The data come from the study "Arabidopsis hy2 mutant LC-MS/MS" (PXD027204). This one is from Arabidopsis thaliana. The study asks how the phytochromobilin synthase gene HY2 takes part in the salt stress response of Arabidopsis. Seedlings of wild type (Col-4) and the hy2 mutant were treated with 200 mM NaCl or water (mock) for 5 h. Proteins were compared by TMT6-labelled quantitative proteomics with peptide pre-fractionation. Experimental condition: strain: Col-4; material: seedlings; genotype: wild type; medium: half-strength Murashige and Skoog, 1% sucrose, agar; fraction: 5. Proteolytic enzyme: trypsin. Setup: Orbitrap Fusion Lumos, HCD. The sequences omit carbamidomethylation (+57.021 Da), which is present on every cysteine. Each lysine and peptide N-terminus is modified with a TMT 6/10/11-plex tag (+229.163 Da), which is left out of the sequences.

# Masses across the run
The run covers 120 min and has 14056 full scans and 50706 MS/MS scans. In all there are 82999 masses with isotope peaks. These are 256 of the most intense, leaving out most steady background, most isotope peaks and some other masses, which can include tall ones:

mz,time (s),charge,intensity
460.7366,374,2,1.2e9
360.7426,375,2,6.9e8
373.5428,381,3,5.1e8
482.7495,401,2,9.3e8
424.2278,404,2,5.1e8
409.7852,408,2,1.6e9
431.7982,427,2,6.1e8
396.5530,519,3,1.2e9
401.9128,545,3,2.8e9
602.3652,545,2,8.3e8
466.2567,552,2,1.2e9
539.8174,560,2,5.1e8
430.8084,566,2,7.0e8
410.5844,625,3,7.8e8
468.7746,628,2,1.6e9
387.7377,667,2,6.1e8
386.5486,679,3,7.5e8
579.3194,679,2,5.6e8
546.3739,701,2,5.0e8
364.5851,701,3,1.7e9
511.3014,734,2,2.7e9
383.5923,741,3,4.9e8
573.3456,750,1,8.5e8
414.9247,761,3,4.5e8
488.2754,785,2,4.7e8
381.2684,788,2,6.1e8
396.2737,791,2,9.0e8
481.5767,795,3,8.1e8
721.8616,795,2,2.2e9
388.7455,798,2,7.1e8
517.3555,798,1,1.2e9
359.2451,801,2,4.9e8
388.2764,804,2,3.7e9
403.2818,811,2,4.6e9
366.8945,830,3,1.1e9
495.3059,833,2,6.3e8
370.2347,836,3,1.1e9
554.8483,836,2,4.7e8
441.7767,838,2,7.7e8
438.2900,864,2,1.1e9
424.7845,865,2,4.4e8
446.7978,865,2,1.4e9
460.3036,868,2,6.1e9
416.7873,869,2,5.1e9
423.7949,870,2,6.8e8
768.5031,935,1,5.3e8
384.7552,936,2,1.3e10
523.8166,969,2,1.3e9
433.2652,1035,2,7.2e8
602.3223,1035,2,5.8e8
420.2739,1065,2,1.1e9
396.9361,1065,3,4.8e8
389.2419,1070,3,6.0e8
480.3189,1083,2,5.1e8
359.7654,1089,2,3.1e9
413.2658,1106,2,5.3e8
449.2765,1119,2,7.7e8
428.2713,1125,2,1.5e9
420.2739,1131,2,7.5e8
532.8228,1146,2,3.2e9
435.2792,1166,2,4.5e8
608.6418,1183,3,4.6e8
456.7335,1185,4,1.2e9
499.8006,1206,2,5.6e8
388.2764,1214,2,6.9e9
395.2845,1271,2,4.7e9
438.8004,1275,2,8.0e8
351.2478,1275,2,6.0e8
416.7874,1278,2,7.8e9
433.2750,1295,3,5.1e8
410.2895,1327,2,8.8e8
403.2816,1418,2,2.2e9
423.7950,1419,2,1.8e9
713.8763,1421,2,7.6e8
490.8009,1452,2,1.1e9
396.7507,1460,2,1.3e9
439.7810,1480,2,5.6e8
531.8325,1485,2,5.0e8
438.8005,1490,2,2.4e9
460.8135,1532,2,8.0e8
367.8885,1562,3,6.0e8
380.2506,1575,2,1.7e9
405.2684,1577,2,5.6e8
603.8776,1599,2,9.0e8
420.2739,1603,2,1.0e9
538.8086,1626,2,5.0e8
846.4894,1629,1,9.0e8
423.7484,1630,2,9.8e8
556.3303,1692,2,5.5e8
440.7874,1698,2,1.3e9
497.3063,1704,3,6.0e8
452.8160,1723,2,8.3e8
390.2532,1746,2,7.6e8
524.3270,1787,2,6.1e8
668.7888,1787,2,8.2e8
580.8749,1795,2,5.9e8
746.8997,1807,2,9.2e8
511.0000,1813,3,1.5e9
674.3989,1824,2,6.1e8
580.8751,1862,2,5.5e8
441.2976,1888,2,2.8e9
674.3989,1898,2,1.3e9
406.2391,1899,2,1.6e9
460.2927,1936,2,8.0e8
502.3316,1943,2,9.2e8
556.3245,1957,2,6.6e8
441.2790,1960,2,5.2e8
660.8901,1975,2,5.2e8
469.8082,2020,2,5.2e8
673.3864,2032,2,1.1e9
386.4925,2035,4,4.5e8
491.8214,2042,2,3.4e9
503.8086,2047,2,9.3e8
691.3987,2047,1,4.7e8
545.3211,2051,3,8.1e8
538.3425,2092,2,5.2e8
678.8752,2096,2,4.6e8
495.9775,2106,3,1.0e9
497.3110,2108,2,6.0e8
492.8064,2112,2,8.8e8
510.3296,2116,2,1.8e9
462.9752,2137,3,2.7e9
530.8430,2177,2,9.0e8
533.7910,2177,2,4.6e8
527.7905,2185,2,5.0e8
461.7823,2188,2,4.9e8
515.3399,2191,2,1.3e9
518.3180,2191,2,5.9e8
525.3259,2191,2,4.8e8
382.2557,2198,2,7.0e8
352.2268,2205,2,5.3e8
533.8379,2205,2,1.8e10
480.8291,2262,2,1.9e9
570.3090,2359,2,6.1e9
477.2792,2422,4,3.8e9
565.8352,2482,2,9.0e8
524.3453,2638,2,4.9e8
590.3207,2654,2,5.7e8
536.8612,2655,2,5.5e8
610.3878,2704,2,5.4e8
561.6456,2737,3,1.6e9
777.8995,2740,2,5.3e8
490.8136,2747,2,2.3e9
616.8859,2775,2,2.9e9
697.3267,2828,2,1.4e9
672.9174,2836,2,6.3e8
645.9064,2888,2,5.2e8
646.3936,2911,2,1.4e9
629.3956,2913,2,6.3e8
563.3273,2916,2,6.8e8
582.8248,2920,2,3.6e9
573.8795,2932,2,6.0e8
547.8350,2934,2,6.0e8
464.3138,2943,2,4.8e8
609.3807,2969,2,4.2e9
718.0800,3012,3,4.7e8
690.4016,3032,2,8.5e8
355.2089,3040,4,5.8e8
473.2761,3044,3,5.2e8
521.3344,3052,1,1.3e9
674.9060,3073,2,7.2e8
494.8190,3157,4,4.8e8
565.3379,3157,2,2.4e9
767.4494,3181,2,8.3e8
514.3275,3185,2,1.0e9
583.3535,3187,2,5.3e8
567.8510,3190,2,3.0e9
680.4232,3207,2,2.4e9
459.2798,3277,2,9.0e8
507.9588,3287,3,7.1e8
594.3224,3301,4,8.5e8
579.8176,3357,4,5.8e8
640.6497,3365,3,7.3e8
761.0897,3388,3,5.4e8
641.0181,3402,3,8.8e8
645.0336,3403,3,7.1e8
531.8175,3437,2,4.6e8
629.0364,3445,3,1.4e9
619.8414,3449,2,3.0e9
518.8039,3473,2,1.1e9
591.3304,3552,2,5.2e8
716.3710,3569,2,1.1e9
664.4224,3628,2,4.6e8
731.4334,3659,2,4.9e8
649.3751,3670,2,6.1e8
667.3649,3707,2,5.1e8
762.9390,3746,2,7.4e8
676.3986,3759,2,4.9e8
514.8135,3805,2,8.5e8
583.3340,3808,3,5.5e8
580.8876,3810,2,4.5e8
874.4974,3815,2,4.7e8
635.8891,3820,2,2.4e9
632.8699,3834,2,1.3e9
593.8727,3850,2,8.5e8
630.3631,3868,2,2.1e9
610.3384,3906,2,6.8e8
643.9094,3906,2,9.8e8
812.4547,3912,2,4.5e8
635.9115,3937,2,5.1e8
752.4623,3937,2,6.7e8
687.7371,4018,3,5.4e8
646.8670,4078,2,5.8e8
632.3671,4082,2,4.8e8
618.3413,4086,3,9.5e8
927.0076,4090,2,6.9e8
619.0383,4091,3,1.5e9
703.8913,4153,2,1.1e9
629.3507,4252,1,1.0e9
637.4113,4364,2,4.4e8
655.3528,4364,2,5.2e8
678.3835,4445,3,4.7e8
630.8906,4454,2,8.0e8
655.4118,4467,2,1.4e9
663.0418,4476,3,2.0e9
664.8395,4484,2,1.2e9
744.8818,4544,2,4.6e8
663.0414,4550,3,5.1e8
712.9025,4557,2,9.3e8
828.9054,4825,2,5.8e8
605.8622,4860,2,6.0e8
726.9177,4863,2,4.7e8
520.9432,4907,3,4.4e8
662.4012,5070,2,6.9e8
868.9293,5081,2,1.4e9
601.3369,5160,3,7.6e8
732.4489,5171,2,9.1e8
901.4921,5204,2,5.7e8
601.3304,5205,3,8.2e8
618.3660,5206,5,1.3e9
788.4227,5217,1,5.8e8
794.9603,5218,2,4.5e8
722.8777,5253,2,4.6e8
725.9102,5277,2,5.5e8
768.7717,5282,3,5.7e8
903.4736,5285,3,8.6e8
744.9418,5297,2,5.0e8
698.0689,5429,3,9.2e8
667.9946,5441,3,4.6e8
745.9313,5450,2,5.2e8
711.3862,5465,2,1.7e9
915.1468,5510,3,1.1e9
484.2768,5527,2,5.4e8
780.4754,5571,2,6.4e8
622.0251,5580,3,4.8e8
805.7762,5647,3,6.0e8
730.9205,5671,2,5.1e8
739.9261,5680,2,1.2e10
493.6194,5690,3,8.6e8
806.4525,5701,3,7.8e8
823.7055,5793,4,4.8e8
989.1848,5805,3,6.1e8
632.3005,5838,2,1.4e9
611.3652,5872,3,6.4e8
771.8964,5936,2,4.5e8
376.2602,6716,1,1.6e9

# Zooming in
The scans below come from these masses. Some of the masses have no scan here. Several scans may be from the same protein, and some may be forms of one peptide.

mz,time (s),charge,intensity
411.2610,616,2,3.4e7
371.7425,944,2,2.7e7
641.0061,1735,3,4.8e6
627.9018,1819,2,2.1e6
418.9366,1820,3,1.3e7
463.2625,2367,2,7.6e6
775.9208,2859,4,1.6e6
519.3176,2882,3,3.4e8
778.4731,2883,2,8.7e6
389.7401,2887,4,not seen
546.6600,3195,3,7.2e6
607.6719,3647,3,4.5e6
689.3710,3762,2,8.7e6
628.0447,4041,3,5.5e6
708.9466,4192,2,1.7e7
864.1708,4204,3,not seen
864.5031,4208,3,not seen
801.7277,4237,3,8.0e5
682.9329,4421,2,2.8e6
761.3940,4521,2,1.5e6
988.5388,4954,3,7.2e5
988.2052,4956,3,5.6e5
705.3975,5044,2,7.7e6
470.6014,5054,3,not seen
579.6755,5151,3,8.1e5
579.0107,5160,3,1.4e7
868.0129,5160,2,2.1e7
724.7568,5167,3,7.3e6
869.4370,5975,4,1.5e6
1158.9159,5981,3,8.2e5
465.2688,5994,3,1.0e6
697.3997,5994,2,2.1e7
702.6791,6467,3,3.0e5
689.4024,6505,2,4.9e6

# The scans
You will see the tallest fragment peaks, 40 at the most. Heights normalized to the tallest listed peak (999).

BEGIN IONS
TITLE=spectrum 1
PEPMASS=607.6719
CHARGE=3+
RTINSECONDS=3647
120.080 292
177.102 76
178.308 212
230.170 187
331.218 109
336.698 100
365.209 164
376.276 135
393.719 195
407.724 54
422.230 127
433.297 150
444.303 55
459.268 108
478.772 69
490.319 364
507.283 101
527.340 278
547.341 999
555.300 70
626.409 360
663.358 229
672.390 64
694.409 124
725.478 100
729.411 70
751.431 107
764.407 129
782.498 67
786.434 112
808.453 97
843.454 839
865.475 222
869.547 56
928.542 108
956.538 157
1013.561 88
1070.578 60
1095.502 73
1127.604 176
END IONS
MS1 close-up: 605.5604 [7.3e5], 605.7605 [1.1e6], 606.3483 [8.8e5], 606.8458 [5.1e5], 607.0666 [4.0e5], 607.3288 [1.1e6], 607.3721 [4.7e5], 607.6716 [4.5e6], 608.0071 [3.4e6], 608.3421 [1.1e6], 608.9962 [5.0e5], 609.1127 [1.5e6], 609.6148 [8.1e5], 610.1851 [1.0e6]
Rank 1: none found
Part of the spectrum fits: TPVVVGNCTGFAVNR, 3+, precursor 607.33. Ions: 459.268 = y4 | 527.340 = b3 | 626.409 = b4 | 663.358 = y6 | 725.478 = b5 | 764.407 = y7 | 782.498 = b6 | 1095.502 = y10

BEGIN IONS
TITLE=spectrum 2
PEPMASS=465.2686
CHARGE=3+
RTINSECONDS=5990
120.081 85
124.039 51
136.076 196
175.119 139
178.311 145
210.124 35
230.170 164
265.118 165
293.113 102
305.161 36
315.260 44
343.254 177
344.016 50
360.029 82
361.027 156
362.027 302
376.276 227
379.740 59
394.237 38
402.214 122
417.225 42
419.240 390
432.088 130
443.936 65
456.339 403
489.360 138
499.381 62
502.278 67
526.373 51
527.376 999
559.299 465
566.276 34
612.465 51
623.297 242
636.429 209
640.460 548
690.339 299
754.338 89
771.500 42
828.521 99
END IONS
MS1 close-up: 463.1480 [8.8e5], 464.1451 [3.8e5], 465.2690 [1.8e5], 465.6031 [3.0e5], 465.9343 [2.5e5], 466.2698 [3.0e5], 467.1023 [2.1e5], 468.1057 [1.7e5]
Rank 1: LLALMGM[Oxidation]PFR (high)
Peak identities: 527.376 = b3 | 640.460 = b4 | 559.299 = y5-64 | 456.339 = b2 | 419.240 = y3 | 690.339 = y6-64 | 623.297 = y5 | 343.254 = b1 | 230.170 = intact tag | 175.119 = y1 | 402.214 = y3-17 | 828.521 = b6 | 754.338 = y6 | 120.081 = imm(F) | 502.278 = y4-64 | 443.936 = p-64^3 | 499.381 = a3 | 612.465 = a4 | 315.260 = a1 | 771.500 = b5 | 305.161 = y2-17 | 210.124 = y3^2 | 566.276 = y4

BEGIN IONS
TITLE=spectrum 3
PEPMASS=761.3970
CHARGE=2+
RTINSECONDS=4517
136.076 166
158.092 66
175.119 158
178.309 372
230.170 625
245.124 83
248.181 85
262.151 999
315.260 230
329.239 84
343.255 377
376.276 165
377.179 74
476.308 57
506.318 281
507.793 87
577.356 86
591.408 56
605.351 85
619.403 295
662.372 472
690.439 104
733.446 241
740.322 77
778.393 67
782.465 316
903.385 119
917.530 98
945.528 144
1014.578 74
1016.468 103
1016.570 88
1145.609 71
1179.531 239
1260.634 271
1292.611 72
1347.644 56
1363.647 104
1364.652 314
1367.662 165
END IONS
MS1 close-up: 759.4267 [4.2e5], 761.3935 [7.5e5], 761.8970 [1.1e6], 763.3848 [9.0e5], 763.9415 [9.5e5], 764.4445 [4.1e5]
Rank 1: LYIYYAEDSR (high)
Peak identities: 262.151 = y2 | 230.170 = intact tag | 343.255 = b1 | 782.465 = b4 | 619.403 = b3 | 506.318 = b2 | 1260.634 = b8 | 1179.531 = y9 | 315.260 = a1 | 136.076 = imm(Y) | 175.119 = y1 | 945.528 = b5 | 903.385 = y7 | 1016.468 = y8 | 917.530 = a5 | 1016.570 = b6 | 245.124 = y2-17 | 740.322 = y6 | 377.179 = y3 | 1145.609 = b7 | 158.092 = y1-17 | 591.408 = a3

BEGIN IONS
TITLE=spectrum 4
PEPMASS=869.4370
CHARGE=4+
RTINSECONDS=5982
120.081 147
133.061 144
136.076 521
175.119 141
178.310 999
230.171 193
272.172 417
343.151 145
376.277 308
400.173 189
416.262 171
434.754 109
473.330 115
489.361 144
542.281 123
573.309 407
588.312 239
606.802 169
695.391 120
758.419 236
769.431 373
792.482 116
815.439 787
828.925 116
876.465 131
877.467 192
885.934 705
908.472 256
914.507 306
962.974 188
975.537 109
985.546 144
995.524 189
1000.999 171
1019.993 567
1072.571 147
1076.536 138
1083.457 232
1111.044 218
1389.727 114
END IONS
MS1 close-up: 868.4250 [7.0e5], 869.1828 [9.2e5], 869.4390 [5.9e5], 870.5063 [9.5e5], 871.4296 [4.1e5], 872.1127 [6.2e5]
Rank 1: EVDPVVYNMLHEDPGNISYSAVGGLGDQIR selected as M+1 (high)
Peak identities: 815.439 = y8 | 885.934 = b13^2 | 1019.993 = b16^2 | 136.076 = imm(Y) | 573.309 = b3 | 769.431 = b5 | 914.507 = y9 | 588.312 = y5 | 758.419 = y7 | 1111.044 = b18-18^2 | 230.171 = intact tag | 962.974 = b15^2 | 416.262 = y3 | 1072.571 = y11 | 985.546 = y10 | 175.119 = y1 | 1076.536 = b17^2 | 1389.727 = b10

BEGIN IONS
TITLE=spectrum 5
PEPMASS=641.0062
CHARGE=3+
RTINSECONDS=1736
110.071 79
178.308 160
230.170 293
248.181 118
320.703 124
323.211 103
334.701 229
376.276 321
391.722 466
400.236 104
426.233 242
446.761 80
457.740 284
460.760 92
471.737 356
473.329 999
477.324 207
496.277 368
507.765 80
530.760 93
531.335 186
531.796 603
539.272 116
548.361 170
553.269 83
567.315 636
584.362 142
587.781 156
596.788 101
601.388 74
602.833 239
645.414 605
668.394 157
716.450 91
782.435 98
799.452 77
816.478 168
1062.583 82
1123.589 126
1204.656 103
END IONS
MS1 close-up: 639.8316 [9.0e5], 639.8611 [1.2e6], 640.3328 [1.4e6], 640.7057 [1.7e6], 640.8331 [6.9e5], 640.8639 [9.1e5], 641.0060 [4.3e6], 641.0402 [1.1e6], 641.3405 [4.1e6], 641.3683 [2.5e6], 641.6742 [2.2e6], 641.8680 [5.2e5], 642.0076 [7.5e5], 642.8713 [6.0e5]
Rank 1: LTSHNCYSQQPK (high)
Peak identities: 473.329 = y2 | 391.722 = b5^2 | 471.737 = b6^2 | 376.276 = y1 | 230.170 = intact tag | 334.701 = b4^2 | 531.335 = b3 | 816.478 = y5 | 668.394 = b4 | 587.781 = b8-18^2 | 584.362 = y3-17 | 596.788 = b8^2 | 782.435 = b5 | 553.269 = b7^2 | 110.071 = imm(H) | 799.452 = y5-17 | 601.388 = y3

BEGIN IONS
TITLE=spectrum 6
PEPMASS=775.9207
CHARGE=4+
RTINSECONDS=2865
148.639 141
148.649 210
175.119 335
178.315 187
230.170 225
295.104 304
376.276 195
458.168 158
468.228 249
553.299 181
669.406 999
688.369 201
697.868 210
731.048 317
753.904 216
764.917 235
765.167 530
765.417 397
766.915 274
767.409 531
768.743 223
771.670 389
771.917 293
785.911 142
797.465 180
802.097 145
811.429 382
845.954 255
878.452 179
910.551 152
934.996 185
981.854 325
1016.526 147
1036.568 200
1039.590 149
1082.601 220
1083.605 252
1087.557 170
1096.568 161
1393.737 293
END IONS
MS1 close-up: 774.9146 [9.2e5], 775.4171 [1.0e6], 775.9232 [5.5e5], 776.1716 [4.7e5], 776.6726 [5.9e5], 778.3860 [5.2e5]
Rank 1: QNHTYRPNRPLTPQEELQPVGQIR (fairly high)
Peak identities: 669.406 = y6 | 771.670 = p-17^4 | 811.429 = b18^3 | 175.119 = y1 | 731.048 = b16^3 | 771.917 = p-17^4+i | 1393.737 = y12 | 845.954 = b12-17^2 | 230.170 = intact tag | 768.743 = b17^3 | 688.369 = y12-18^2 | 1036.568 = y18^2 | 797.465 = y7 | 1087.557 = b16-17^2 | 910.551 = y8 | 1039.590 = y9

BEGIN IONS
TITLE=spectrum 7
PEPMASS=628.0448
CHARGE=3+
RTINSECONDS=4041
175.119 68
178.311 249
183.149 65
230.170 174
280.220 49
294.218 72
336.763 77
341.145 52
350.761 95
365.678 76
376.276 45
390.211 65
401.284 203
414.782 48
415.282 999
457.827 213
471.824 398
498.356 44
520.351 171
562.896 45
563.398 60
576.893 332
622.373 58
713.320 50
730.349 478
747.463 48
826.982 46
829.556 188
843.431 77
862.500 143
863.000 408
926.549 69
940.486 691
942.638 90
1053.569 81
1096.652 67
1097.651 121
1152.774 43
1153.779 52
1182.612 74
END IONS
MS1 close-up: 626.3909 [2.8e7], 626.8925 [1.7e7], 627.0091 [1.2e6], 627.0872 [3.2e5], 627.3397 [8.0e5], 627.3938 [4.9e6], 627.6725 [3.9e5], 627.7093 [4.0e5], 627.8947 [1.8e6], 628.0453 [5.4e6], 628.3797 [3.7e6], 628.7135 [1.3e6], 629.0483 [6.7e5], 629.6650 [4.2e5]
Rank 1: KIEIPLPNEQSR (high)
Peak identities: 415.282 = b3^2 | 940.486 = y8 | 730.349 = y6 | 471.824 = b4^2 | 576.893 = b6^2 | 829.556 = b3 | 230.170 = intact tag | 520.351 = b5^2 | 350.761 = b2^2 | 942.638 = b4 | 1053.569 = y9 | 843.431 = y7 | 365.678 = y6^2 | 1182.612 = y10 | 294.218 = b1^2 | 175.119 = y1 | 390.211 = y3 | 622.373 = p-17^3 | 341.145 = int(PNE) | 1153.779 = b6+i | 713.320 = y6-17 | 1152.774 = b6

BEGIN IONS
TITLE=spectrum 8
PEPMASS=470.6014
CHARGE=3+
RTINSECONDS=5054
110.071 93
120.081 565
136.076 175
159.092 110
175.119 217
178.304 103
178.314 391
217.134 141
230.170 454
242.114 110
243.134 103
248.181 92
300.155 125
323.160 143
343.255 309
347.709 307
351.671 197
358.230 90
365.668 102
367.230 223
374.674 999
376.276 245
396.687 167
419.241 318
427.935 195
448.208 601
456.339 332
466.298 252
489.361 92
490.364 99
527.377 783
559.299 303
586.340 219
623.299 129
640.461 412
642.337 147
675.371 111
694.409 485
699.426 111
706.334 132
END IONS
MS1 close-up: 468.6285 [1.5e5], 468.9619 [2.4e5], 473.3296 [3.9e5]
Compared with scan 2, this peptide measures about 16.00 Da heavier. Shared peaks include that scan's b1, b2, b3, b4, y1, y3 and y5.
Rank 1: LLALM[Oxidation]GM[Oxidation]PFR (high)
Peak identities: 527.377 = b3 | 120.081 = imm(F) | 230.170 = intact tag | 640.461 = b4 | 456.339 = b2 | 419.241 = y3 | 343.255 = b1 | 559.299 = y5-64 | 175.119 = y1 | 706.334 = y6-64 | 623.299 = y5

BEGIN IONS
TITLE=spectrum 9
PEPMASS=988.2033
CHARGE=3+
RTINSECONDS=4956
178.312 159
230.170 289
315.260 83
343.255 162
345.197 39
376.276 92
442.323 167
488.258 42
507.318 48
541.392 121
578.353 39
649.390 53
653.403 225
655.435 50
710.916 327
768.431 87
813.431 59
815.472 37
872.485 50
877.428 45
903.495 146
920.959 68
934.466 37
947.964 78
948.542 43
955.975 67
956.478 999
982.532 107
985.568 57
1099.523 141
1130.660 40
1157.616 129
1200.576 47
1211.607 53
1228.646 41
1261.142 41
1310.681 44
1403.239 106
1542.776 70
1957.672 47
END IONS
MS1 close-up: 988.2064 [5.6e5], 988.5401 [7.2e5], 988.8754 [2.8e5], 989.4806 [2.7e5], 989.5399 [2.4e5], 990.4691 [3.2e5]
Rank 1: IVVNCGIGDAAQN[Deamidated]DKGLEAAMK (high)
Peak identities: 710.916 = y9^2 | 230.170 = intact tag | 653.403 = y8^2 | 442.323 = b2 | 343.255 = b1 | 903.495 = y13^2 | 1157.616 = b9 | 541.392 = b3 | 982.532 = p-17^3 | 376.276 = y1 | 768.431 = y10^2 | 315.260 = a1 | 1542.776 = b13 | 985.568 = b7 | 649.390 = y4 | 1211.607 = y19^2 | 872.485 = b6 | 655.435 = b4 | 507.318 = y2 | 1310.681 = y21^2 | 948.542 = y7 | 1261.142 = y20^2 | 1228.646 = b10 | 578.353 = y3 | 815.472 = b5

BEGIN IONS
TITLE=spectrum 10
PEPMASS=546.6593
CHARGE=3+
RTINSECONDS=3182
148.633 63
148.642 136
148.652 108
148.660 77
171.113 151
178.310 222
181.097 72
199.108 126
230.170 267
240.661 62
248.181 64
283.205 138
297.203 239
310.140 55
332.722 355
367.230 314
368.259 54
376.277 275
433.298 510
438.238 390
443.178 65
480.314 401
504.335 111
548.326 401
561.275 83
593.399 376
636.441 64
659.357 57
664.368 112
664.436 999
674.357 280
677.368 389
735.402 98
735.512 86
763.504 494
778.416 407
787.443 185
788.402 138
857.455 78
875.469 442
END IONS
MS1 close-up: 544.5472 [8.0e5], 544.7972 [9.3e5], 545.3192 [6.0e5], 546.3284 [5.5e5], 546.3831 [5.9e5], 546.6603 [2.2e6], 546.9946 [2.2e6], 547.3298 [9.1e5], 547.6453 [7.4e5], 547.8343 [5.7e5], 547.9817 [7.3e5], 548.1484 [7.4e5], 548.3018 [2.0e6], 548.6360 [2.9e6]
Rank 1: HLLAVPTEDGK (high)
Peak identities: 664.436 = b4 | 433.298 = y2 | 763.504 = b5 | 875.469 = y6 | 778.416 = y5 | 480.314 = b2 | 548.326 = y3 | 438.238 = y6^2 | 677.368 = y4 | 593.399 = b3 | 332.722 = b4^2 | 367.230 = b1 | 376.277 = y1 | 230.170 = intact tag | 297.203 = b3^2 | 171.113 = int(AV) | 199.108 = int(PT) | 735.512 = a5 | 857.455 = y6-18 | 181.097 = int(PT-18) | 443.178 = int(PTED) | 636.441 = a4 | 240.661 = b2^2 | 659.357 = y4-18

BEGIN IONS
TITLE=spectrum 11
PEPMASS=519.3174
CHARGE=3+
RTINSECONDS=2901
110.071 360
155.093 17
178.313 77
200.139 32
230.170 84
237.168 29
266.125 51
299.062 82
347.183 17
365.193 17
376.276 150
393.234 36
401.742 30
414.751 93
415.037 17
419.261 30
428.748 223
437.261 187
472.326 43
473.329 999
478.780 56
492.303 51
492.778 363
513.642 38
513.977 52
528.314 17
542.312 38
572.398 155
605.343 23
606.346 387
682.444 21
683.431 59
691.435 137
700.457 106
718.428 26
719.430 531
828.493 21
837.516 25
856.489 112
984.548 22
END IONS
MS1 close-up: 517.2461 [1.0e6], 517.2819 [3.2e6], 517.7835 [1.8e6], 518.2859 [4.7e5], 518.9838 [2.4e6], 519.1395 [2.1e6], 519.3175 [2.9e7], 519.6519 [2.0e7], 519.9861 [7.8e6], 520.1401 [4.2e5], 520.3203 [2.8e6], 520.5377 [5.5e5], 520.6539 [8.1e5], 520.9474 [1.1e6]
Rank 1: YVNIHQVPK (high)
Peak identities: 473.329 = y2 | 719.430 = b4 | 606.346 = b3 | 492.778 = b6^2 | 110.071 = imm(H) | 428.748 = b5^2 | 572.398 = y3 | 376.276 = y1 | 691.435 = a4 | 856.489 = b5 | 700.457 = y4 | 230.170 = intact tag | 683.431 = y4-17 | 513.977 = p-17^3+i | 266.125 = int(HQ) | 492.303 = b2 | 513.642 = p-17^3 | 542.312 = b7^2 | 393.234 = b1 | 419.261 = y5^2 | 237.168 = y2^2 | 837.516 = y5 | 984.548 = b6 | 828.493 = a5 | 682.444 = y4-18 | 365.193 = int(NIH)

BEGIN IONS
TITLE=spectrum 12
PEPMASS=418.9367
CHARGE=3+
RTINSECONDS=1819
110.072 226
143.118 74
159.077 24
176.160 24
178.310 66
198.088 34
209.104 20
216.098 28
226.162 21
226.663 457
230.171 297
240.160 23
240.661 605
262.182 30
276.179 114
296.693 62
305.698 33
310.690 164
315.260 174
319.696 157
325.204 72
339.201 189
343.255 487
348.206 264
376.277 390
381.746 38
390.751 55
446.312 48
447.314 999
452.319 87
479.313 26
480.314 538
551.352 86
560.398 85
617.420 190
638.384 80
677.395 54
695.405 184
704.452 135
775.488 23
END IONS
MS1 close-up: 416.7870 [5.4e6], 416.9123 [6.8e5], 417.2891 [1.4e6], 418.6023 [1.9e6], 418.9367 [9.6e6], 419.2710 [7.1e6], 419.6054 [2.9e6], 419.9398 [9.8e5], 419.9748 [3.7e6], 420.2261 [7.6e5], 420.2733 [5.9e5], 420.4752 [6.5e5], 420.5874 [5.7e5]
Rank 1: IHASGIAK (high)
Peak identities: 447.314 = y2 | 240.661 = b2^2 | 480.314 = b2 | 343.255 = b1 | 376.277 = y1 | 230.171 = intact tag | 348.206 = b5^2 | 110.072 = imm(H) | 617.420 = y4 | 339.201 = b5-18^2 | 695.405 = b5 | 315.260 = a1 | 310.690 = b4-18^2 | 319.696 = b4^2 | 704.452 = y5 | 276.179 = b3^2 | 452.319 = a2 | 551.352 = b3 | 560.398 = y3 | 638.384 = b4 | 677.395 = b5-18 | 198.088 = int(ASG-18) | 216.098 = int(ASG) | 159.077 = int(AS) | 775.488 = y6 | 209.104 = int(HA)

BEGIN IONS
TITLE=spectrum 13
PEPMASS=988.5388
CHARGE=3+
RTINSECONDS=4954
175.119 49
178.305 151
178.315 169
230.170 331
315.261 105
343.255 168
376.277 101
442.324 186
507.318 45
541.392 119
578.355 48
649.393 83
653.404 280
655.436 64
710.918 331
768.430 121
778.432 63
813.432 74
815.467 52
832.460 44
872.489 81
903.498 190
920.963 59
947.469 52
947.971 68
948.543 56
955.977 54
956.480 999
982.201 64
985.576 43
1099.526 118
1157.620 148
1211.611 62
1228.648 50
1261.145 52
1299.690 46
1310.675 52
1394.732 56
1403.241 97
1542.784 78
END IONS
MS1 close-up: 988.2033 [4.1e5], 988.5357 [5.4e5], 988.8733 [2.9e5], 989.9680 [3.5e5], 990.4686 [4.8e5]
Rank 1: IVVNCGIGDAAQN[Deamidated]DKGLEAAMK selected as M+1 (fairly high)
Peak identities: 230.170 = intact tag | 710.918 = y9^2 | 653.404 = y8^2 | 903.498 = y13^2 | 442.324 = b2 | 343.255 = b1 | 1157.620 = b9 | 768.430 = y10^2 | 541.392 = b3 | 315.261 = a1 | 376.277 = y1 | 649.393 = y4 | 872.489 = b6 | 1542.784 = b13 | 655.436 = b4 | 982.201 = p-18^3 | 778.432 = y5 | 1211.611 = y19^2 | 948.543 = y7 | 1261.145 = y20^2 | 1310.675 = y21^2 | 815.467 = b5 | 1228.648 = b10 | 578.355 = y3 | 1299.690 = b11 | 507.318 = y2 | 832.460 = y11^2 | 985.576 = b7

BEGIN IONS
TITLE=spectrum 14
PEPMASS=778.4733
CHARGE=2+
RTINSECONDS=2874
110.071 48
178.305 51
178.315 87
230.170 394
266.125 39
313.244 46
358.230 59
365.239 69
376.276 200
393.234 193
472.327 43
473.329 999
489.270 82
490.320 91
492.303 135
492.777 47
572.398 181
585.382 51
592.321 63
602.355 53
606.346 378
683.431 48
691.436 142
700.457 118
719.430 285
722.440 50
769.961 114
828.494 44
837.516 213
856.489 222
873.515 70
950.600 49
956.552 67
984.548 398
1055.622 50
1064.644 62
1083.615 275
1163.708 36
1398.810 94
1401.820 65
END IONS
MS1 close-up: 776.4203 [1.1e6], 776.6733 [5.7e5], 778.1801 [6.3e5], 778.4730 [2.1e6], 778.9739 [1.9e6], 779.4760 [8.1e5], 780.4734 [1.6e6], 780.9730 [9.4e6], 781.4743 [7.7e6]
The same neutral mass as scan 11, in a different charge state and at about the same time. The peaks in common include that scan's b5, b6, b6^2, y1, y2, y3, y4 and y5.
Rank 1: YVNIHQVPK (high)
Peak identities: 473.329 = y2 | 984.548 = b6 | 230.170 = intact tag | 606.346 = b3 | 719.430 = b4 | 1083.615 = b7 | 856.489 = b5 | 837.516 = y5 | 376.276 = y1 | 393.234 = b1 | 572.398 = y3 | 691.436 = a4 | 492.303 = b2 | 700.457 = y4 | 769.961 = p-17^2 | 365.239 = a1 | 956.552 = a6 | 1064.644 = y7 | 1055.622 = a7 | 950.600 = y6 | 683.431 = y4-17 | 110.071 = imm(H) | 492.777 = b6^2 | 828.494 = a5 | 266.125 = int(HQ) | 1163.708 = y8

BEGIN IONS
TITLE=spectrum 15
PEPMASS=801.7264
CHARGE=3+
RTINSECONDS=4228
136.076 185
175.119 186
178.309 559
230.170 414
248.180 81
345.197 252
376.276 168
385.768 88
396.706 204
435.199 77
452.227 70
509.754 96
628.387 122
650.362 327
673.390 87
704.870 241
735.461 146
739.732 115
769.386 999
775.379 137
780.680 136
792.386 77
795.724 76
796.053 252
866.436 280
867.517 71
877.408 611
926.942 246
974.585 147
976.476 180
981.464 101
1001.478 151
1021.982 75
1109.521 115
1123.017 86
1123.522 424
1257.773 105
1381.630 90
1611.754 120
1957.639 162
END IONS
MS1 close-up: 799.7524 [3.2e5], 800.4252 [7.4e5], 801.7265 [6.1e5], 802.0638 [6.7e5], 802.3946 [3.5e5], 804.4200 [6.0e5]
Rank 1: MSMGRPEYLQDTDVVYNR (high)
Peak identities: 877.408 = b13^2 | 230.170 = intact tag | 650.362 = y5 | 866.436 = y7 | 796.053 = p-17^3 | 926.942 = b14^2 | 396.706 = b5^2 | 175.119 = y1 | 136.076 = imm(Y) | 976.476 = b15^2 | 1001.478 = b7-17 | 775.379 = b5-17 | 1611.754 = y13 | 1109.521 = y9 | 981.464 = y8 | 509.754 = b7^2 | 435.199 = y3-17 | 795.724 = p-18^3 | 1021.982 = y17^2 | 452.227 = y3

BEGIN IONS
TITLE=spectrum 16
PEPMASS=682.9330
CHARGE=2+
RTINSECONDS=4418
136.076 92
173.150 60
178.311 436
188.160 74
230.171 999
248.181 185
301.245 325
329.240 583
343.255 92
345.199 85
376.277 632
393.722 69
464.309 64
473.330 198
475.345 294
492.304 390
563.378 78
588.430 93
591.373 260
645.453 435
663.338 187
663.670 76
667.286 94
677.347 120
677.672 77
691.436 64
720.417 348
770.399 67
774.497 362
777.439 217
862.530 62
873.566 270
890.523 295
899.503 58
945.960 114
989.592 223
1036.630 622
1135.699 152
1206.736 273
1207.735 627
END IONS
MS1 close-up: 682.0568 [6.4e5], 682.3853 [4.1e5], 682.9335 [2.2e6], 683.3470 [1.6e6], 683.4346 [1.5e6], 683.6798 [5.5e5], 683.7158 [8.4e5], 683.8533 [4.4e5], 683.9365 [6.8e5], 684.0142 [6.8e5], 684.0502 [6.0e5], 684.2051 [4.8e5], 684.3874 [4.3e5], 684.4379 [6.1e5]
Rank 1: VYVEGLVK (high)
Peak identities: 230.171 = intact tag | 376.277 = y1 | 1036.630 = y7 | 329.240 = b1 | 645.453 = y4 | 492.304 = b2 | 774.497 = y5 | 720.417 = b4 | 301.245 = a1 | 890.523 = b6 | 475.345 = y2 | 873.566 = y6 | 591.373 = b3 | 989.592 = b7 | 777.439 = b5 | 588.430 = y3 | 136.076 = imm(Y) | 563.378 = a3 | 464.309 = a2 | 862.530 = a6

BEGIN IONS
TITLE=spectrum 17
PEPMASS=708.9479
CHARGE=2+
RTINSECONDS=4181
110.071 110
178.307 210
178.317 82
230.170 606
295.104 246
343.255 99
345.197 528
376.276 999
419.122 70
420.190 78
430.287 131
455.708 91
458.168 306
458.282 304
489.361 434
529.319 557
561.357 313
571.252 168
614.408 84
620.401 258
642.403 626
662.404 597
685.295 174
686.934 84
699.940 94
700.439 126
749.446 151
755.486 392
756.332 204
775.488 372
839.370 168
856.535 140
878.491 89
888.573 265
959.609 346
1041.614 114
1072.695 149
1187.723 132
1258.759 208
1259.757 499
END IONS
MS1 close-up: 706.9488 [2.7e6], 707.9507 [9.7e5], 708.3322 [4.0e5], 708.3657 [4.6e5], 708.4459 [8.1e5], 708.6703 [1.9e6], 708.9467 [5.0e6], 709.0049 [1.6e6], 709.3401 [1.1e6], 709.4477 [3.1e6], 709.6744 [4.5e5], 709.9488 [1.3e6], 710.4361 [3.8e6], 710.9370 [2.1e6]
Rank 1: DIALITGQK (high)
Peak identities: 376.276 = y1 | 642.403 = b4 | 230.170 = intact tag | 662.404 = y4 | 529.319 = b3 | 345.197 = b1 | 755.486 = b5 | 775.488 = y5 | 959.609 = y7 | 561.357 = y3 | 458.282 = b2 | 888.573 = y6 | 1072.695 = y8 | 856.535 = b6 | 430.287 = a2 | 700.439 = p-17^2 | 1041.614 = b8 | 699.940 = p-18^2 | 614.408 = a4

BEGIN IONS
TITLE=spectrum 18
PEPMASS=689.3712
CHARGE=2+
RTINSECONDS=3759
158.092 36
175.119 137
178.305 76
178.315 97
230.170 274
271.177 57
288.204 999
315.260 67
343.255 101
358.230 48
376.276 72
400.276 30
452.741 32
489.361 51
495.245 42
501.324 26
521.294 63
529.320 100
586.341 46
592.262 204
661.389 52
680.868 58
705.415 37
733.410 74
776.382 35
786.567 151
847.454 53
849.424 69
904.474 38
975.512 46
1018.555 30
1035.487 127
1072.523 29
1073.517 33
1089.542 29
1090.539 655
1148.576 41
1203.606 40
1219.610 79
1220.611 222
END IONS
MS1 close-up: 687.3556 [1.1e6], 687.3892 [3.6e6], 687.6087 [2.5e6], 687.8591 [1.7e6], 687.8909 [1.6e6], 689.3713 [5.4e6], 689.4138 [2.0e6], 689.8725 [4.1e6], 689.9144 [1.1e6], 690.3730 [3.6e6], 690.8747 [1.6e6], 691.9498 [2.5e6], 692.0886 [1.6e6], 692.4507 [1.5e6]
Rank 1: LGEGFNGADLR (high)
Peak identities: 288.204 = y2 | 1090.539 = b9 | 230.170 = intact tag | 175.119 = y1 | 1035.487 = y10 | 343.255 = b1 | 529.320 = b3 | 733.410 = b5 | 849.424 = y8 | 315.260 = a1 | 271.177 = y2-17 | 847.454 = b6 | 975.512 = b8 | 586.341 = b4 | 904.474 = b7 | 705.415 = a5 | 158.092 = y1-17 | 1073.517 = b9-17 | 400.276 = b2 | 1072.523 = b9-18 | 501.324 = a3

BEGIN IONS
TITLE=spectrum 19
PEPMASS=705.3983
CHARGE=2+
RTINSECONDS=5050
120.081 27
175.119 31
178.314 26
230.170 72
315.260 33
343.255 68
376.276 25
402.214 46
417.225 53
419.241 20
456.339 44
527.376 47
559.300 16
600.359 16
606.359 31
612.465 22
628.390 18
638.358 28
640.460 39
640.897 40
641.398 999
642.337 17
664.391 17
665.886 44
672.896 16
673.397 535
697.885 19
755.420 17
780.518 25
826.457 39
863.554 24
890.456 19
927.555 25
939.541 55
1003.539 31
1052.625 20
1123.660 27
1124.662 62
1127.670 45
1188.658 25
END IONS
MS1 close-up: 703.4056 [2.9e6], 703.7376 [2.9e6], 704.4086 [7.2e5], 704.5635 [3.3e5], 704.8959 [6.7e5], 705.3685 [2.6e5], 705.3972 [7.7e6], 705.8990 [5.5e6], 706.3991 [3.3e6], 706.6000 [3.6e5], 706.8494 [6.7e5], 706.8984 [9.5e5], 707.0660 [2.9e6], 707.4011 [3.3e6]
The same neutral mass as scan 8, in a different charge state and at about the same time. Recurring here: that scan's b1, b2, b3, b4, y1 and y3.
Rank 1: LLALM[Oxidation]GM[Oxidation]PFR (fairly high)
Peak identities: 673.397 = p-64^2 | 230.170 = intact tag | 343.255 = b1 | 527.376 = b3 | 402.214 = y3-17 | 456.339 = b2 | 640.460 = b4 | 315.260 = a1 | 175.119 = y1 | 1003.539 = y9-64 | 120.081 = imm(F) | 780.518 = b6-64 | 927.555 = b7-64 | 612.465 = a4 | 419.241 = y3 | 890.456 = y8-64 | 559.300 = y5-64

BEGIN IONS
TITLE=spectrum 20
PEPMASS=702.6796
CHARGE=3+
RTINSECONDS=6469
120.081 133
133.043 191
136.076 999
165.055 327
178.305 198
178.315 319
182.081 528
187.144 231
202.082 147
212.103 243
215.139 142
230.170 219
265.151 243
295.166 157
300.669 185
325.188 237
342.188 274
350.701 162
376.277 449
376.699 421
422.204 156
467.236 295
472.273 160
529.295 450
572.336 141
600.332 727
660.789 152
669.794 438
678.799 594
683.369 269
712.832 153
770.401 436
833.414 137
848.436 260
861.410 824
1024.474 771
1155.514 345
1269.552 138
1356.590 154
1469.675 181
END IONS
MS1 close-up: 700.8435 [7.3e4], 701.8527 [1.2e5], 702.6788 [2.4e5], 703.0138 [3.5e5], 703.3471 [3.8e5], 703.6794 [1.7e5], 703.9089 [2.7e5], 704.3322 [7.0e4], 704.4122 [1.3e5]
Rank 1: NQGATCYMNSLLQTLY (high)
Peak identities: 136.076 = imm(Y) | 861.410 = b6 | 1024.474 = b7 | 600.332 = b4 | 182.081 = y1 | 529.295 = b3 | 1155.514 = b8 | 683.369 = b5-18 | 187.144 = int(TL-28) | 230.170 = intact tag | 133.043 = imm(C(cam)) | 1469.675 = b11 | 472.273 = b2 | 295.166 = y2 | 1356.590 = b10 | 202.082 = int(NS) | 215.139 = int(TL) | 572.336 = a4 | 1269.552 = b9 | 833.414 = a6

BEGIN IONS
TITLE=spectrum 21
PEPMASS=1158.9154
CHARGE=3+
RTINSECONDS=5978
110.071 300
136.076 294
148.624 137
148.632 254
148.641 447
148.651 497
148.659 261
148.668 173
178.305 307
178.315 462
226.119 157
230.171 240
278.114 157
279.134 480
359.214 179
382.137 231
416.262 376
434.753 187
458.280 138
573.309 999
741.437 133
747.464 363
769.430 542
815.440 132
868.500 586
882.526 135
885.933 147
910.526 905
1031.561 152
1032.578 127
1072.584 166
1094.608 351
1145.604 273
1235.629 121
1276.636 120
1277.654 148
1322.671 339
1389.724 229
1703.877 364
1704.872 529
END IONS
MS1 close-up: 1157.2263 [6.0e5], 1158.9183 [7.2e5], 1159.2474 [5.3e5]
Rank 1: EVDPVVYNMLHEDPGNISYSAVGGLGDQIR selected as M+1 (high)
Peak identities: 573.309 = b3 | 868.500 = b6 | 769.430 = b5 | 1704.872 = y17+i | 416.262 = y3 | 1703.877 = y17 | 1322.671 = y13 | 110.071 = imm(H) | 136.076 = imm(Y) | 1145.604 = b8 | 230.171 = intact tag | 382.137 = int(HED) | 1389.724 = b10 | 359.214 = b1 | 1072.584 = y11 | 278.114 = int(YN) | 1031.561 = b7 | 885.933 = b13^2 | 458.280 = b2 | 741.437 = a5 | 815.440 = y8 | 1235.629 = y12 | 1276.636 = b9

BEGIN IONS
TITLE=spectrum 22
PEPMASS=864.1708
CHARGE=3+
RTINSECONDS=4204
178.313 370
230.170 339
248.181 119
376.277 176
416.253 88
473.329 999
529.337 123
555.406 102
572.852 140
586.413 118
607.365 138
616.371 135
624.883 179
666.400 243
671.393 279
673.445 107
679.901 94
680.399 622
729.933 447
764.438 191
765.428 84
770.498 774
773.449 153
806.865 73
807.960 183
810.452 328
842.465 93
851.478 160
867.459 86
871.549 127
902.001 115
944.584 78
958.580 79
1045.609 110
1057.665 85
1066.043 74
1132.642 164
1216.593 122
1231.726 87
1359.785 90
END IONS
Rank 1: KDEILSSQVSSSTPSLPK (high)
Peak identities: 473.329 = y2 | 770.498 = y5 | 680.399 = b8^2 | 729.933 = b9^2 | 230.170 = intact tag | 671.393 = b8-18^2 | 764.438 = b10-18^2 | 807.960 = b11-18^2 | 376.277 = y1 | 1132.642 = y9 | 851.478 = b12-18^2 | 773.449 = b10^2 | 572.852 = b6^2 | 607.365 = b7-18^2 | 616.371 = b7^2 | 871.549 = y6 | 529.337 = b5^2 | 586.413 = y3 | 902.001 = b13-18^2 | 1045.609 = y8 | 673.445 = y4 | 1359.785 = b8 | 416.253 = b3^2 | 1231.726 = b7 | 1057.665 = b5 | 958.580 = y7 | 944.584 = b4

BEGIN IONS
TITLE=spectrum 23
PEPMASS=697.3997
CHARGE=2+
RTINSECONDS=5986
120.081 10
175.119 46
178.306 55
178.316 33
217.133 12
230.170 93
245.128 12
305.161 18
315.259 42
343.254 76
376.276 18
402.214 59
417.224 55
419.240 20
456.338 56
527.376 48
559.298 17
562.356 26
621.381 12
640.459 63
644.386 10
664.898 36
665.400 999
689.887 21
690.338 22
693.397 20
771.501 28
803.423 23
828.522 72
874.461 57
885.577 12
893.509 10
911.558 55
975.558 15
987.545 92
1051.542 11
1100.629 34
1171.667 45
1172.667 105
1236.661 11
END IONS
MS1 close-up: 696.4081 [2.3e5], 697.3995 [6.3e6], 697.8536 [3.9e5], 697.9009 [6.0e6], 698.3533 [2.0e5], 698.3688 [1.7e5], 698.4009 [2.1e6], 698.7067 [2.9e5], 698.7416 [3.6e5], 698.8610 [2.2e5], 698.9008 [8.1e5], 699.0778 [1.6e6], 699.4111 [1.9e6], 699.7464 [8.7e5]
The same neutral mass as scan 2, in a different charge state and at about the same time. Recurring here: that scan's b1, b2, b3, b4, b5, b6, y1 and y3.
Rank 1: LLALMGM[Oxidation]PFR (high)
Peak identities: 665.400 = p-64^2 | 230.170 = intact tag | 987.545 = y9-64 | 343.254 = b1 | 828.522 = b6 | 640.459 = b4 | 402.214 = y3-17 | 874.461 = y8-64 | 456.338 = b2 | 911.558 = b7-64 | 527.376 = b3 | 175.119 = y1 | 315.259 = a1 | 771.501 = b5 | 803.423 = y7-64 | 690.338 = y6-64 | 419.240 = y3 | 305.161 = y2-17 | 559.298 = y5-64 | 975.558 = b7 | 1051.542 = y9 | 120.081 = imm(F)

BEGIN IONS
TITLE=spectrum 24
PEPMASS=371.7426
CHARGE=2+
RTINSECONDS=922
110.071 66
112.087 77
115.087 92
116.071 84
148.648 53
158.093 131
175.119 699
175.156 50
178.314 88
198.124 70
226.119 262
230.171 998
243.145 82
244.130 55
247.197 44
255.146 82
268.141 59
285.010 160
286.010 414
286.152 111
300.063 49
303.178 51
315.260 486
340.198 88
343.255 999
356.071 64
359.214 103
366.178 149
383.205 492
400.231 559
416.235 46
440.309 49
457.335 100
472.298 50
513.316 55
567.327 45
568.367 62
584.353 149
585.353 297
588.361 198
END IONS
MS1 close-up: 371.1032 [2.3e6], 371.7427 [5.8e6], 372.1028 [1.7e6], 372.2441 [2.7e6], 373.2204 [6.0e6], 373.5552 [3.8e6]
Rank 1: unidentified

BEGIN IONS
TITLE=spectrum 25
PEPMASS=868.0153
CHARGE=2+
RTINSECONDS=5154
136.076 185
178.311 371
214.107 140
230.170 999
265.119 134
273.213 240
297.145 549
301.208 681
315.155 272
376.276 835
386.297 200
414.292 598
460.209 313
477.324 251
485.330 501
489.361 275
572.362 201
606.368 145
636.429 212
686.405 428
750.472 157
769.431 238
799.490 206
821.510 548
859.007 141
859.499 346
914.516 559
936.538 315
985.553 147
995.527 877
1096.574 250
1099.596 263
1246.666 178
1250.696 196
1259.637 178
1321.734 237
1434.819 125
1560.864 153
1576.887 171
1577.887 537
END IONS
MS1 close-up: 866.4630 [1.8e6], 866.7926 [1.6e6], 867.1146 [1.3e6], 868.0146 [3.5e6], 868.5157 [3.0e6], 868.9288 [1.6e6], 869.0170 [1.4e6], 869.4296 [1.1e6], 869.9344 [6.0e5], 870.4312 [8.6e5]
Rank 1: AIASNIDANFLK (high)
Peak identities: 230.170 = intact tag | 376.276 = y1 | 301.208 = b1 | 414.292 = b2 | 914.516 = b7 | 821.510 = y5 | 485.330 = b3 | 686.405 = b5 | 859.499 = p-17^2 | 936.538 = y6 | 489.361 = y2 | 1099.596 = b9 | 273.213 = a1 | 1321.734 = y10 | 636.429 = y3 | 799.490 = b6 | 572.362 = b4 | 386.297 = a2 | 1250.696 = y9 | 1246.666 = b10 | 750.472 = y4 | 985.553 = b8 | 859.007 = p-18^2 | 1434.819 = y11

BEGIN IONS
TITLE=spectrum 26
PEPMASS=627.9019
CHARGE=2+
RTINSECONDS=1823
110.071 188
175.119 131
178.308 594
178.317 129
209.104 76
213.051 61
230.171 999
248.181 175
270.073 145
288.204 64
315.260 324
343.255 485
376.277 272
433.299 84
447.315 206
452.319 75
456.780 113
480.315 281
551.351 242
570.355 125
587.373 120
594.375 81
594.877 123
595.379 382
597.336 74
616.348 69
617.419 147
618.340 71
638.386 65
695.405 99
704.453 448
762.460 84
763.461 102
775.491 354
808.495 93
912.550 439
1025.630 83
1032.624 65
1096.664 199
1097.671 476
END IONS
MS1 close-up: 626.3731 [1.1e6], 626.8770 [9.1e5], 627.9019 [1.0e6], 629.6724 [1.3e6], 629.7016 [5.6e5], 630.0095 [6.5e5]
The same neutral mass as scan 12, at another charge and at about the same time. Recurring here: scan 12's b3, b4, b5, y1, y2, y4, y5 and y6.
Rank 1: IHASGIAK (high)
Peak identities: 230.171 = intact tag | 343.255 = b1 | 704.453 = y5 | 912.550 = y7 | 775.491 = y6 | 315.260 = a1 | 480.315 = b2 | 376.277 = y1 | 551.351 = b3 | 447.315 = y2 | 110.071 = imm(H) | 617.419 = y4 | 456.780 = y7^2 | 695.405 = b5 | 808.495 = b6 | 209.104 = int(HA) | 452.319 = a2 | 638.386 = b4

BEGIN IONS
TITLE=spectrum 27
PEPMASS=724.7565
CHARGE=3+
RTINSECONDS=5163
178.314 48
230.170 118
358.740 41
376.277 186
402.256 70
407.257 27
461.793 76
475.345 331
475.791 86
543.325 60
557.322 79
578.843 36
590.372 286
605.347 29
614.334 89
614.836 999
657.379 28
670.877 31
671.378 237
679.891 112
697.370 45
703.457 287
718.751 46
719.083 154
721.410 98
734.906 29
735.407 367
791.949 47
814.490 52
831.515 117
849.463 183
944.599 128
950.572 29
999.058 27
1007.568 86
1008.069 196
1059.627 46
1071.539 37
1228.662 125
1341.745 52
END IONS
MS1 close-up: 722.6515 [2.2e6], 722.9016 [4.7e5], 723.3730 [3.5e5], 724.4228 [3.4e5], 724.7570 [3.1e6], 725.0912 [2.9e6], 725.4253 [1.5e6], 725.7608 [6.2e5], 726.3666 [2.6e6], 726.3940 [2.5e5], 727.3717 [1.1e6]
Rank 1: KESFYDLQLDVK (high)
Peak identities: 614.836 = b6^2 | 735.407 = b8^2 | 475.345 = y2 | 703.457 = y4 | 590.372 = y3 | 671.378 = b7^2 | 376.277 = y1 | 849.463 = b10^2 | 719.083 = p-17^3 | 944.599 = y6 | 1228.662 = b6 | 230.170 = intact tag | 831.515 = y5 | 475.791 = b4^2 | 557.322 = b5^2 | 402.256 = b3^2 | 814.490 = y5-17 | 1341.745 = b7 | 791.949 = b9^2 | 718.751 = p-18^3 | 1059.627 = y7 | 358.740 = b2^2 | 950.572 = b4 | 407.257 = y5-18^2

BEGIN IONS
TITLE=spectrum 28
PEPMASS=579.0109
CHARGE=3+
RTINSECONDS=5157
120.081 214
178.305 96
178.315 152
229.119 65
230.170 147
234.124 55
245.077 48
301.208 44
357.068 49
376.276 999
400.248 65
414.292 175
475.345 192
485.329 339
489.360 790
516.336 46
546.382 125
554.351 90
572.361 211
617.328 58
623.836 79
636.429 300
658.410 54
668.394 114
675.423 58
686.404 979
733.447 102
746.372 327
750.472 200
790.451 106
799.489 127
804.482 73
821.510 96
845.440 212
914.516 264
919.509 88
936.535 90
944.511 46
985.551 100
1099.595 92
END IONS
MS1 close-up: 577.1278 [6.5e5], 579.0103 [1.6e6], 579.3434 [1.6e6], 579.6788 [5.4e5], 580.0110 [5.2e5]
The same neutral mass as scan 25, in a different charge state and at about the same time. The peaks in common include scan 25's b8, b9, y1, y2, y3, y4, y5 and y6.
Rank 1: AIASNIDANFLK (high)
Peak identities: 376.276 = y1 | 686.404 = b5 | 489.360 = y2 | 485.329 = b3 | 636.429 = y3 | 914.516 = b7 | 120.081 = imm(F) | 572.361 = b4 | 750.472 = y4 | 414.292 = b2 | 230.170 = intact tag | 799.489 = b6 | 668.394 = b5-18 | 733.447 = y4-17 | 985.551 = b8 | 821.510 = y5 | 1099.595 = b9 | 936.535 = y6 | 554.351 = b4-18 | 919.509 = y6-17 | 804.482 = y5-17 | 229.119 = int(ID) | 658.410 = a5 | 301.208 = b1
Probable second peptide in the scan: NLCEVVDEAVK, 3+, precursor 578.65. Ions: 475.345 = y2 | 546.382 = y3 | 617.328 = b3 | 675.423 = y4 | 746.372 = b4 | 790.451 = y5 | 845.440 = b5 | 944.511 = b6

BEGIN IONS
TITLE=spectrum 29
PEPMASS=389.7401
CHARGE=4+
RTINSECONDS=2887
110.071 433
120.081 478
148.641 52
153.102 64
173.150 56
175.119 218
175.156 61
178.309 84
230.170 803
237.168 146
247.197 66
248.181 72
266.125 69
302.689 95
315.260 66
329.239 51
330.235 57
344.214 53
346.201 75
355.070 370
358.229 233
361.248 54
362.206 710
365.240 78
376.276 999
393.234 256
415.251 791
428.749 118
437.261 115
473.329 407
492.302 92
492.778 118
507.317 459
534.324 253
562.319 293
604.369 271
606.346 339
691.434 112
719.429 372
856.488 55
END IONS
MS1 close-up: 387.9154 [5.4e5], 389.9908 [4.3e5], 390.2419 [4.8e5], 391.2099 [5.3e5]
Same neutral mass as scan 14, in a different charge state and at about the same time. Recurring here: scan 14's b1, b2, b3, b4, b5, b6^2, y1 and y2.
Rank 1: YVNIHQVPK (high)
Peak identities: 376.276 = y1 | 230.170 = intact tag | 110.071 = imm(H) | 473.329 = y2 | 719.429 = b4 | 606.346 = b3 | 393.234 = b1 | 237.168 = y2^2 | 428.749 = b5^2 | 492.778 = b6^2 | 691.434 = a4 | 492.302 = b2 | 365.240 = a1 | 856.488 = b5

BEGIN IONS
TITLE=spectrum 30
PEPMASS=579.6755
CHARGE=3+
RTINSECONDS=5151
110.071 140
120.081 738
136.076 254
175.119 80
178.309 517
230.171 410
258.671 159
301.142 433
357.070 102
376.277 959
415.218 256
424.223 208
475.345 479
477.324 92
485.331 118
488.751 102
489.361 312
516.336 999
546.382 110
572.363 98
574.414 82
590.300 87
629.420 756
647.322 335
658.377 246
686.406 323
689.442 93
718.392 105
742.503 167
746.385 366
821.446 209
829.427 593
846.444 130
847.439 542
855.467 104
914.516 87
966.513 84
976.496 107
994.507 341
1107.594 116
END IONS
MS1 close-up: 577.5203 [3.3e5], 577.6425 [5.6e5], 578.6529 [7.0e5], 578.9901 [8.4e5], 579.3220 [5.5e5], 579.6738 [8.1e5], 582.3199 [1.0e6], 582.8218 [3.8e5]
Rank 1: AIASNIDAN[Deamidated]FLK selected as M+1 (medium); or AIASNIDANFLK selected as M+2 (very low)
Peak identities (best match): 376.277 = y1 | 120.081 = imm(F) | 230.171 = intact tag | 686.406 = b5 | 489.361 = y2 | 485.331 = b3 | 572.363 = b4 | 914.516 = b7

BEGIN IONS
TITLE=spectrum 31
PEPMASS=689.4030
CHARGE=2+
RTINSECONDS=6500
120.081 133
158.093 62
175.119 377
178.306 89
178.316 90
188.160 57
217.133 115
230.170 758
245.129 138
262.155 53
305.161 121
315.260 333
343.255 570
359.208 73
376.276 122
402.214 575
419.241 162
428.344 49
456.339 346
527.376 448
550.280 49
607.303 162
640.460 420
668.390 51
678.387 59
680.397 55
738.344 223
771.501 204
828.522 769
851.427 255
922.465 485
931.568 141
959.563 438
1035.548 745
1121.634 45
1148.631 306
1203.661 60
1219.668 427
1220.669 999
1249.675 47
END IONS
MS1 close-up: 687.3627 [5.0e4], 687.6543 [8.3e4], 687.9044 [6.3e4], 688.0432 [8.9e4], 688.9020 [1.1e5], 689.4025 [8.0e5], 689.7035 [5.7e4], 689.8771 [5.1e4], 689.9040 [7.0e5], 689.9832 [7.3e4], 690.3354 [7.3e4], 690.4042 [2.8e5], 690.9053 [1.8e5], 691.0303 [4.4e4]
Relative to scan 2, the neutral mass is about 15.99 Da lighter. Recurring here: that scan's b1, b2, b3, b4, b5, b6, y1 and y3. Moved by the same mass: scan 2's y4 to 550.280, y5 to 607.303, y6 to 738.344.
Rank 1: LLALMGMPFR (high)
Peak identities: 828.522 = b6 | 230.170 = intact tag | 1035.548 = y9 | 402.214 = y3-17 | 343.255 = b1 | 922.465 = y8 | 527.376 = b3 | 959.563 = b7 | 640.460 = b4 | 175.119 = y1 | 456.339 = b2 | 315.260 = a1 | 851.427 = y7 | 738.344 = y6 | 771.501 = b5 | 419.241 = y3 | 607.303 = y5 | 931.568 = a7 | 245.129 = int(PF) | 120.081 = imm(F) | 305.161 = y2-17 | 217.133 = int(PF-28) | 158.093 = y1-17 | 680.397 = p-18^2 | 550.280 = y4 | 428.344 = a2

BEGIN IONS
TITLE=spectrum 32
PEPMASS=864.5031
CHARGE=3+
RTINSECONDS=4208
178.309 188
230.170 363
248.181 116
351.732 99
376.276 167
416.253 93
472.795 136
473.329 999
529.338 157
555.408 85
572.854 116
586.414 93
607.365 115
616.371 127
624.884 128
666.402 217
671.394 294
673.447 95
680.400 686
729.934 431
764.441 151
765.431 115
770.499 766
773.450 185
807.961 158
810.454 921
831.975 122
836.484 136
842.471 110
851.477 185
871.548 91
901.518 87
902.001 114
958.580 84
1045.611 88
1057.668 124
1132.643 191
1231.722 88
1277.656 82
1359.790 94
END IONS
Rank 1: KDEILSSQVSSSTPSLPK selected as M+1 (high)
Peak identities: 473.329 = y2 | 770.499 = y5 | 680.400 = b8^2 | 729.934 = b9^2 | 230.170 = intact tag | 671.394 = b8-18^2 | 1132.643 = y9 | 773.450 = b10^2 | 851.477 = b12-18^2 | 376.276 = y1 | 807.961 = b11-18^2 | 529.338 = b5^2 | 764.441 = b10-18^2 | 472.795 = b4^2 | 616.371 = b7^2 | 1057.668 = b5 | 572.854 = b6^2 | 607.365 = b7-18^2 | 902.001 = b13-18^2 | 351.732 = b2^2 | 673.447 = y4 | 1359.790 = b8 | 586.414 = y3 | 416.253 = b3^2 | 871.548 = y6 | 1231.722 = b7 | 1045.611 = y8 | 958.580 = y7

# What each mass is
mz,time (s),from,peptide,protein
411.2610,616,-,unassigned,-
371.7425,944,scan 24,unassigned,-
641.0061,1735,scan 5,LTSHNCYSQQPK,UBP12 (or a close relative)
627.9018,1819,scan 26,IHASGIAK,RPT4B
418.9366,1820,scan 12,IHASGIAK,RPT4B
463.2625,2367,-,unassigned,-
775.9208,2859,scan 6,QNHTYRPNRPLTPQEELQPVGQIR,UBP12
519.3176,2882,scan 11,YVNIHQVPK,RPL5
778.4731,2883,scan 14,YVNIHQVPK,RPL5
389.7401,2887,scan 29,YVNIHQVPK,RPL5
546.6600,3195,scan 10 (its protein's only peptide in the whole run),HLLAVPTEDGK,RABA1B (rests on one peptide)
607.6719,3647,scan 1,unassigned,-
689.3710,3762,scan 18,LGEGFNGADLR,RPT4B
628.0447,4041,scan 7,KIEIPLPNEQSR,RPT4B (or a close relative)
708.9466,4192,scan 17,DIALITGQK,RPL5
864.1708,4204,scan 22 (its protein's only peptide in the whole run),KDEILSSQVSSSTPSLPK,Protein kinase domain-containing protein (A0A5S9X1J8) (rests on one peptide)
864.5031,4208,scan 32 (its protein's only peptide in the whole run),KDEILSSQVSSSTPSLPK selected as M+1,Protein kinase domain-containing protein (A0A5S9X1J8) (rests on one peptide)
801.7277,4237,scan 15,MSMGRPEYLQDTDVVYNR,UBP12
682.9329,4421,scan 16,VYVEGLVK,CBP60B
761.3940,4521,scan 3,LYIYYAEDSR,CBP60B
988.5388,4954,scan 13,IVVNCGIGDAAQN[Deamidated]DKGLEAAMK selected as M+1,RPL5
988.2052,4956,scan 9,IVVNCGIGDAAQN[Deamidated]DKGLEAAMK,RPL5
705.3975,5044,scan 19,LLALM[Oxidation]GM[Oxidation]PFR,RPL5
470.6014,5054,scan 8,LLALM[Oxidation]GM[Oxidation]PFR,RPL5
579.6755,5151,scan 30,AIASNIDAN[Deamidated]FLK selected as M+1 (uncertain),RPT4B (or a close relative)
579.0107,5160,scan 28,AIASNIDANFLK,RPT4B (or a close relative)
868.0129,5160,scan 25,AIASNIDANFLK,RPT4B (or a close relative)
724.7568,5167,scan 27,KESFYDLQLDVK,UBP12 (or a close relative)
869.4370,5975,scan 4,EVDPVVYNMLHEDPGNISYSAVGGLGDQIR selected as M+1,RPT4B (or a close relative)
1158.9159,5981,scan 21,EVDPVVYNMLHEDPGNISYSAVGGLGDQIR selected as M+1,RPT4B (or a close relative)
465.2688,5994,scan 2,LLALMGM[Oxidation]PFR,RPL5
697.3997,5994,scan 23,LLALMGM[Oxidation]PFR,RPL5
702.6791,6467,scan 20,NQGATCYMNSLLQTLY,UBP12 (or a close relative)
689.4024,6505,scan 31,LLALMGMPFR,RPL5

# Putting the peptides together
- Scans 2, 8, 9, 11, 13, 14, 17, 19, 23, 29 and 31: 4 peptides of Large ribosomal subunit protein uL5c (RPL5, O04603). These scans cover residues 77-85, 89-119 and 224-233 of its 262 residues.
- Scans 3 and 16: 2 peptides of Calmodulin-binding protein 60 B (CBP60B, Q9FKL6). These scans cover residues 325-334 and 367-374 of its 647 residues.
- Scans 4, 7, 12, 18, 21, 25, 26, 28 and 30: 5 peptides of 26S proteasome regulatory subunit S10B homolog B (RPT4B, Q9MAK9). These scans cover residues 120-149, 192-203, 304-315, 321-328 and 340-350 of its 399 residues. 3 of the peptides could also come from a close relative.
- Scans 5, 6, 15, 20 and 27: 5 peptides of Ubiquitin C-terminal hydrolase 12 (UBP12, Q9FPT1). These scans cover residues 203-218, 330-341, 634-657, 848-859 and 1055-1072 of its 1116 residues. 3 of the peptides could also come from a close relative.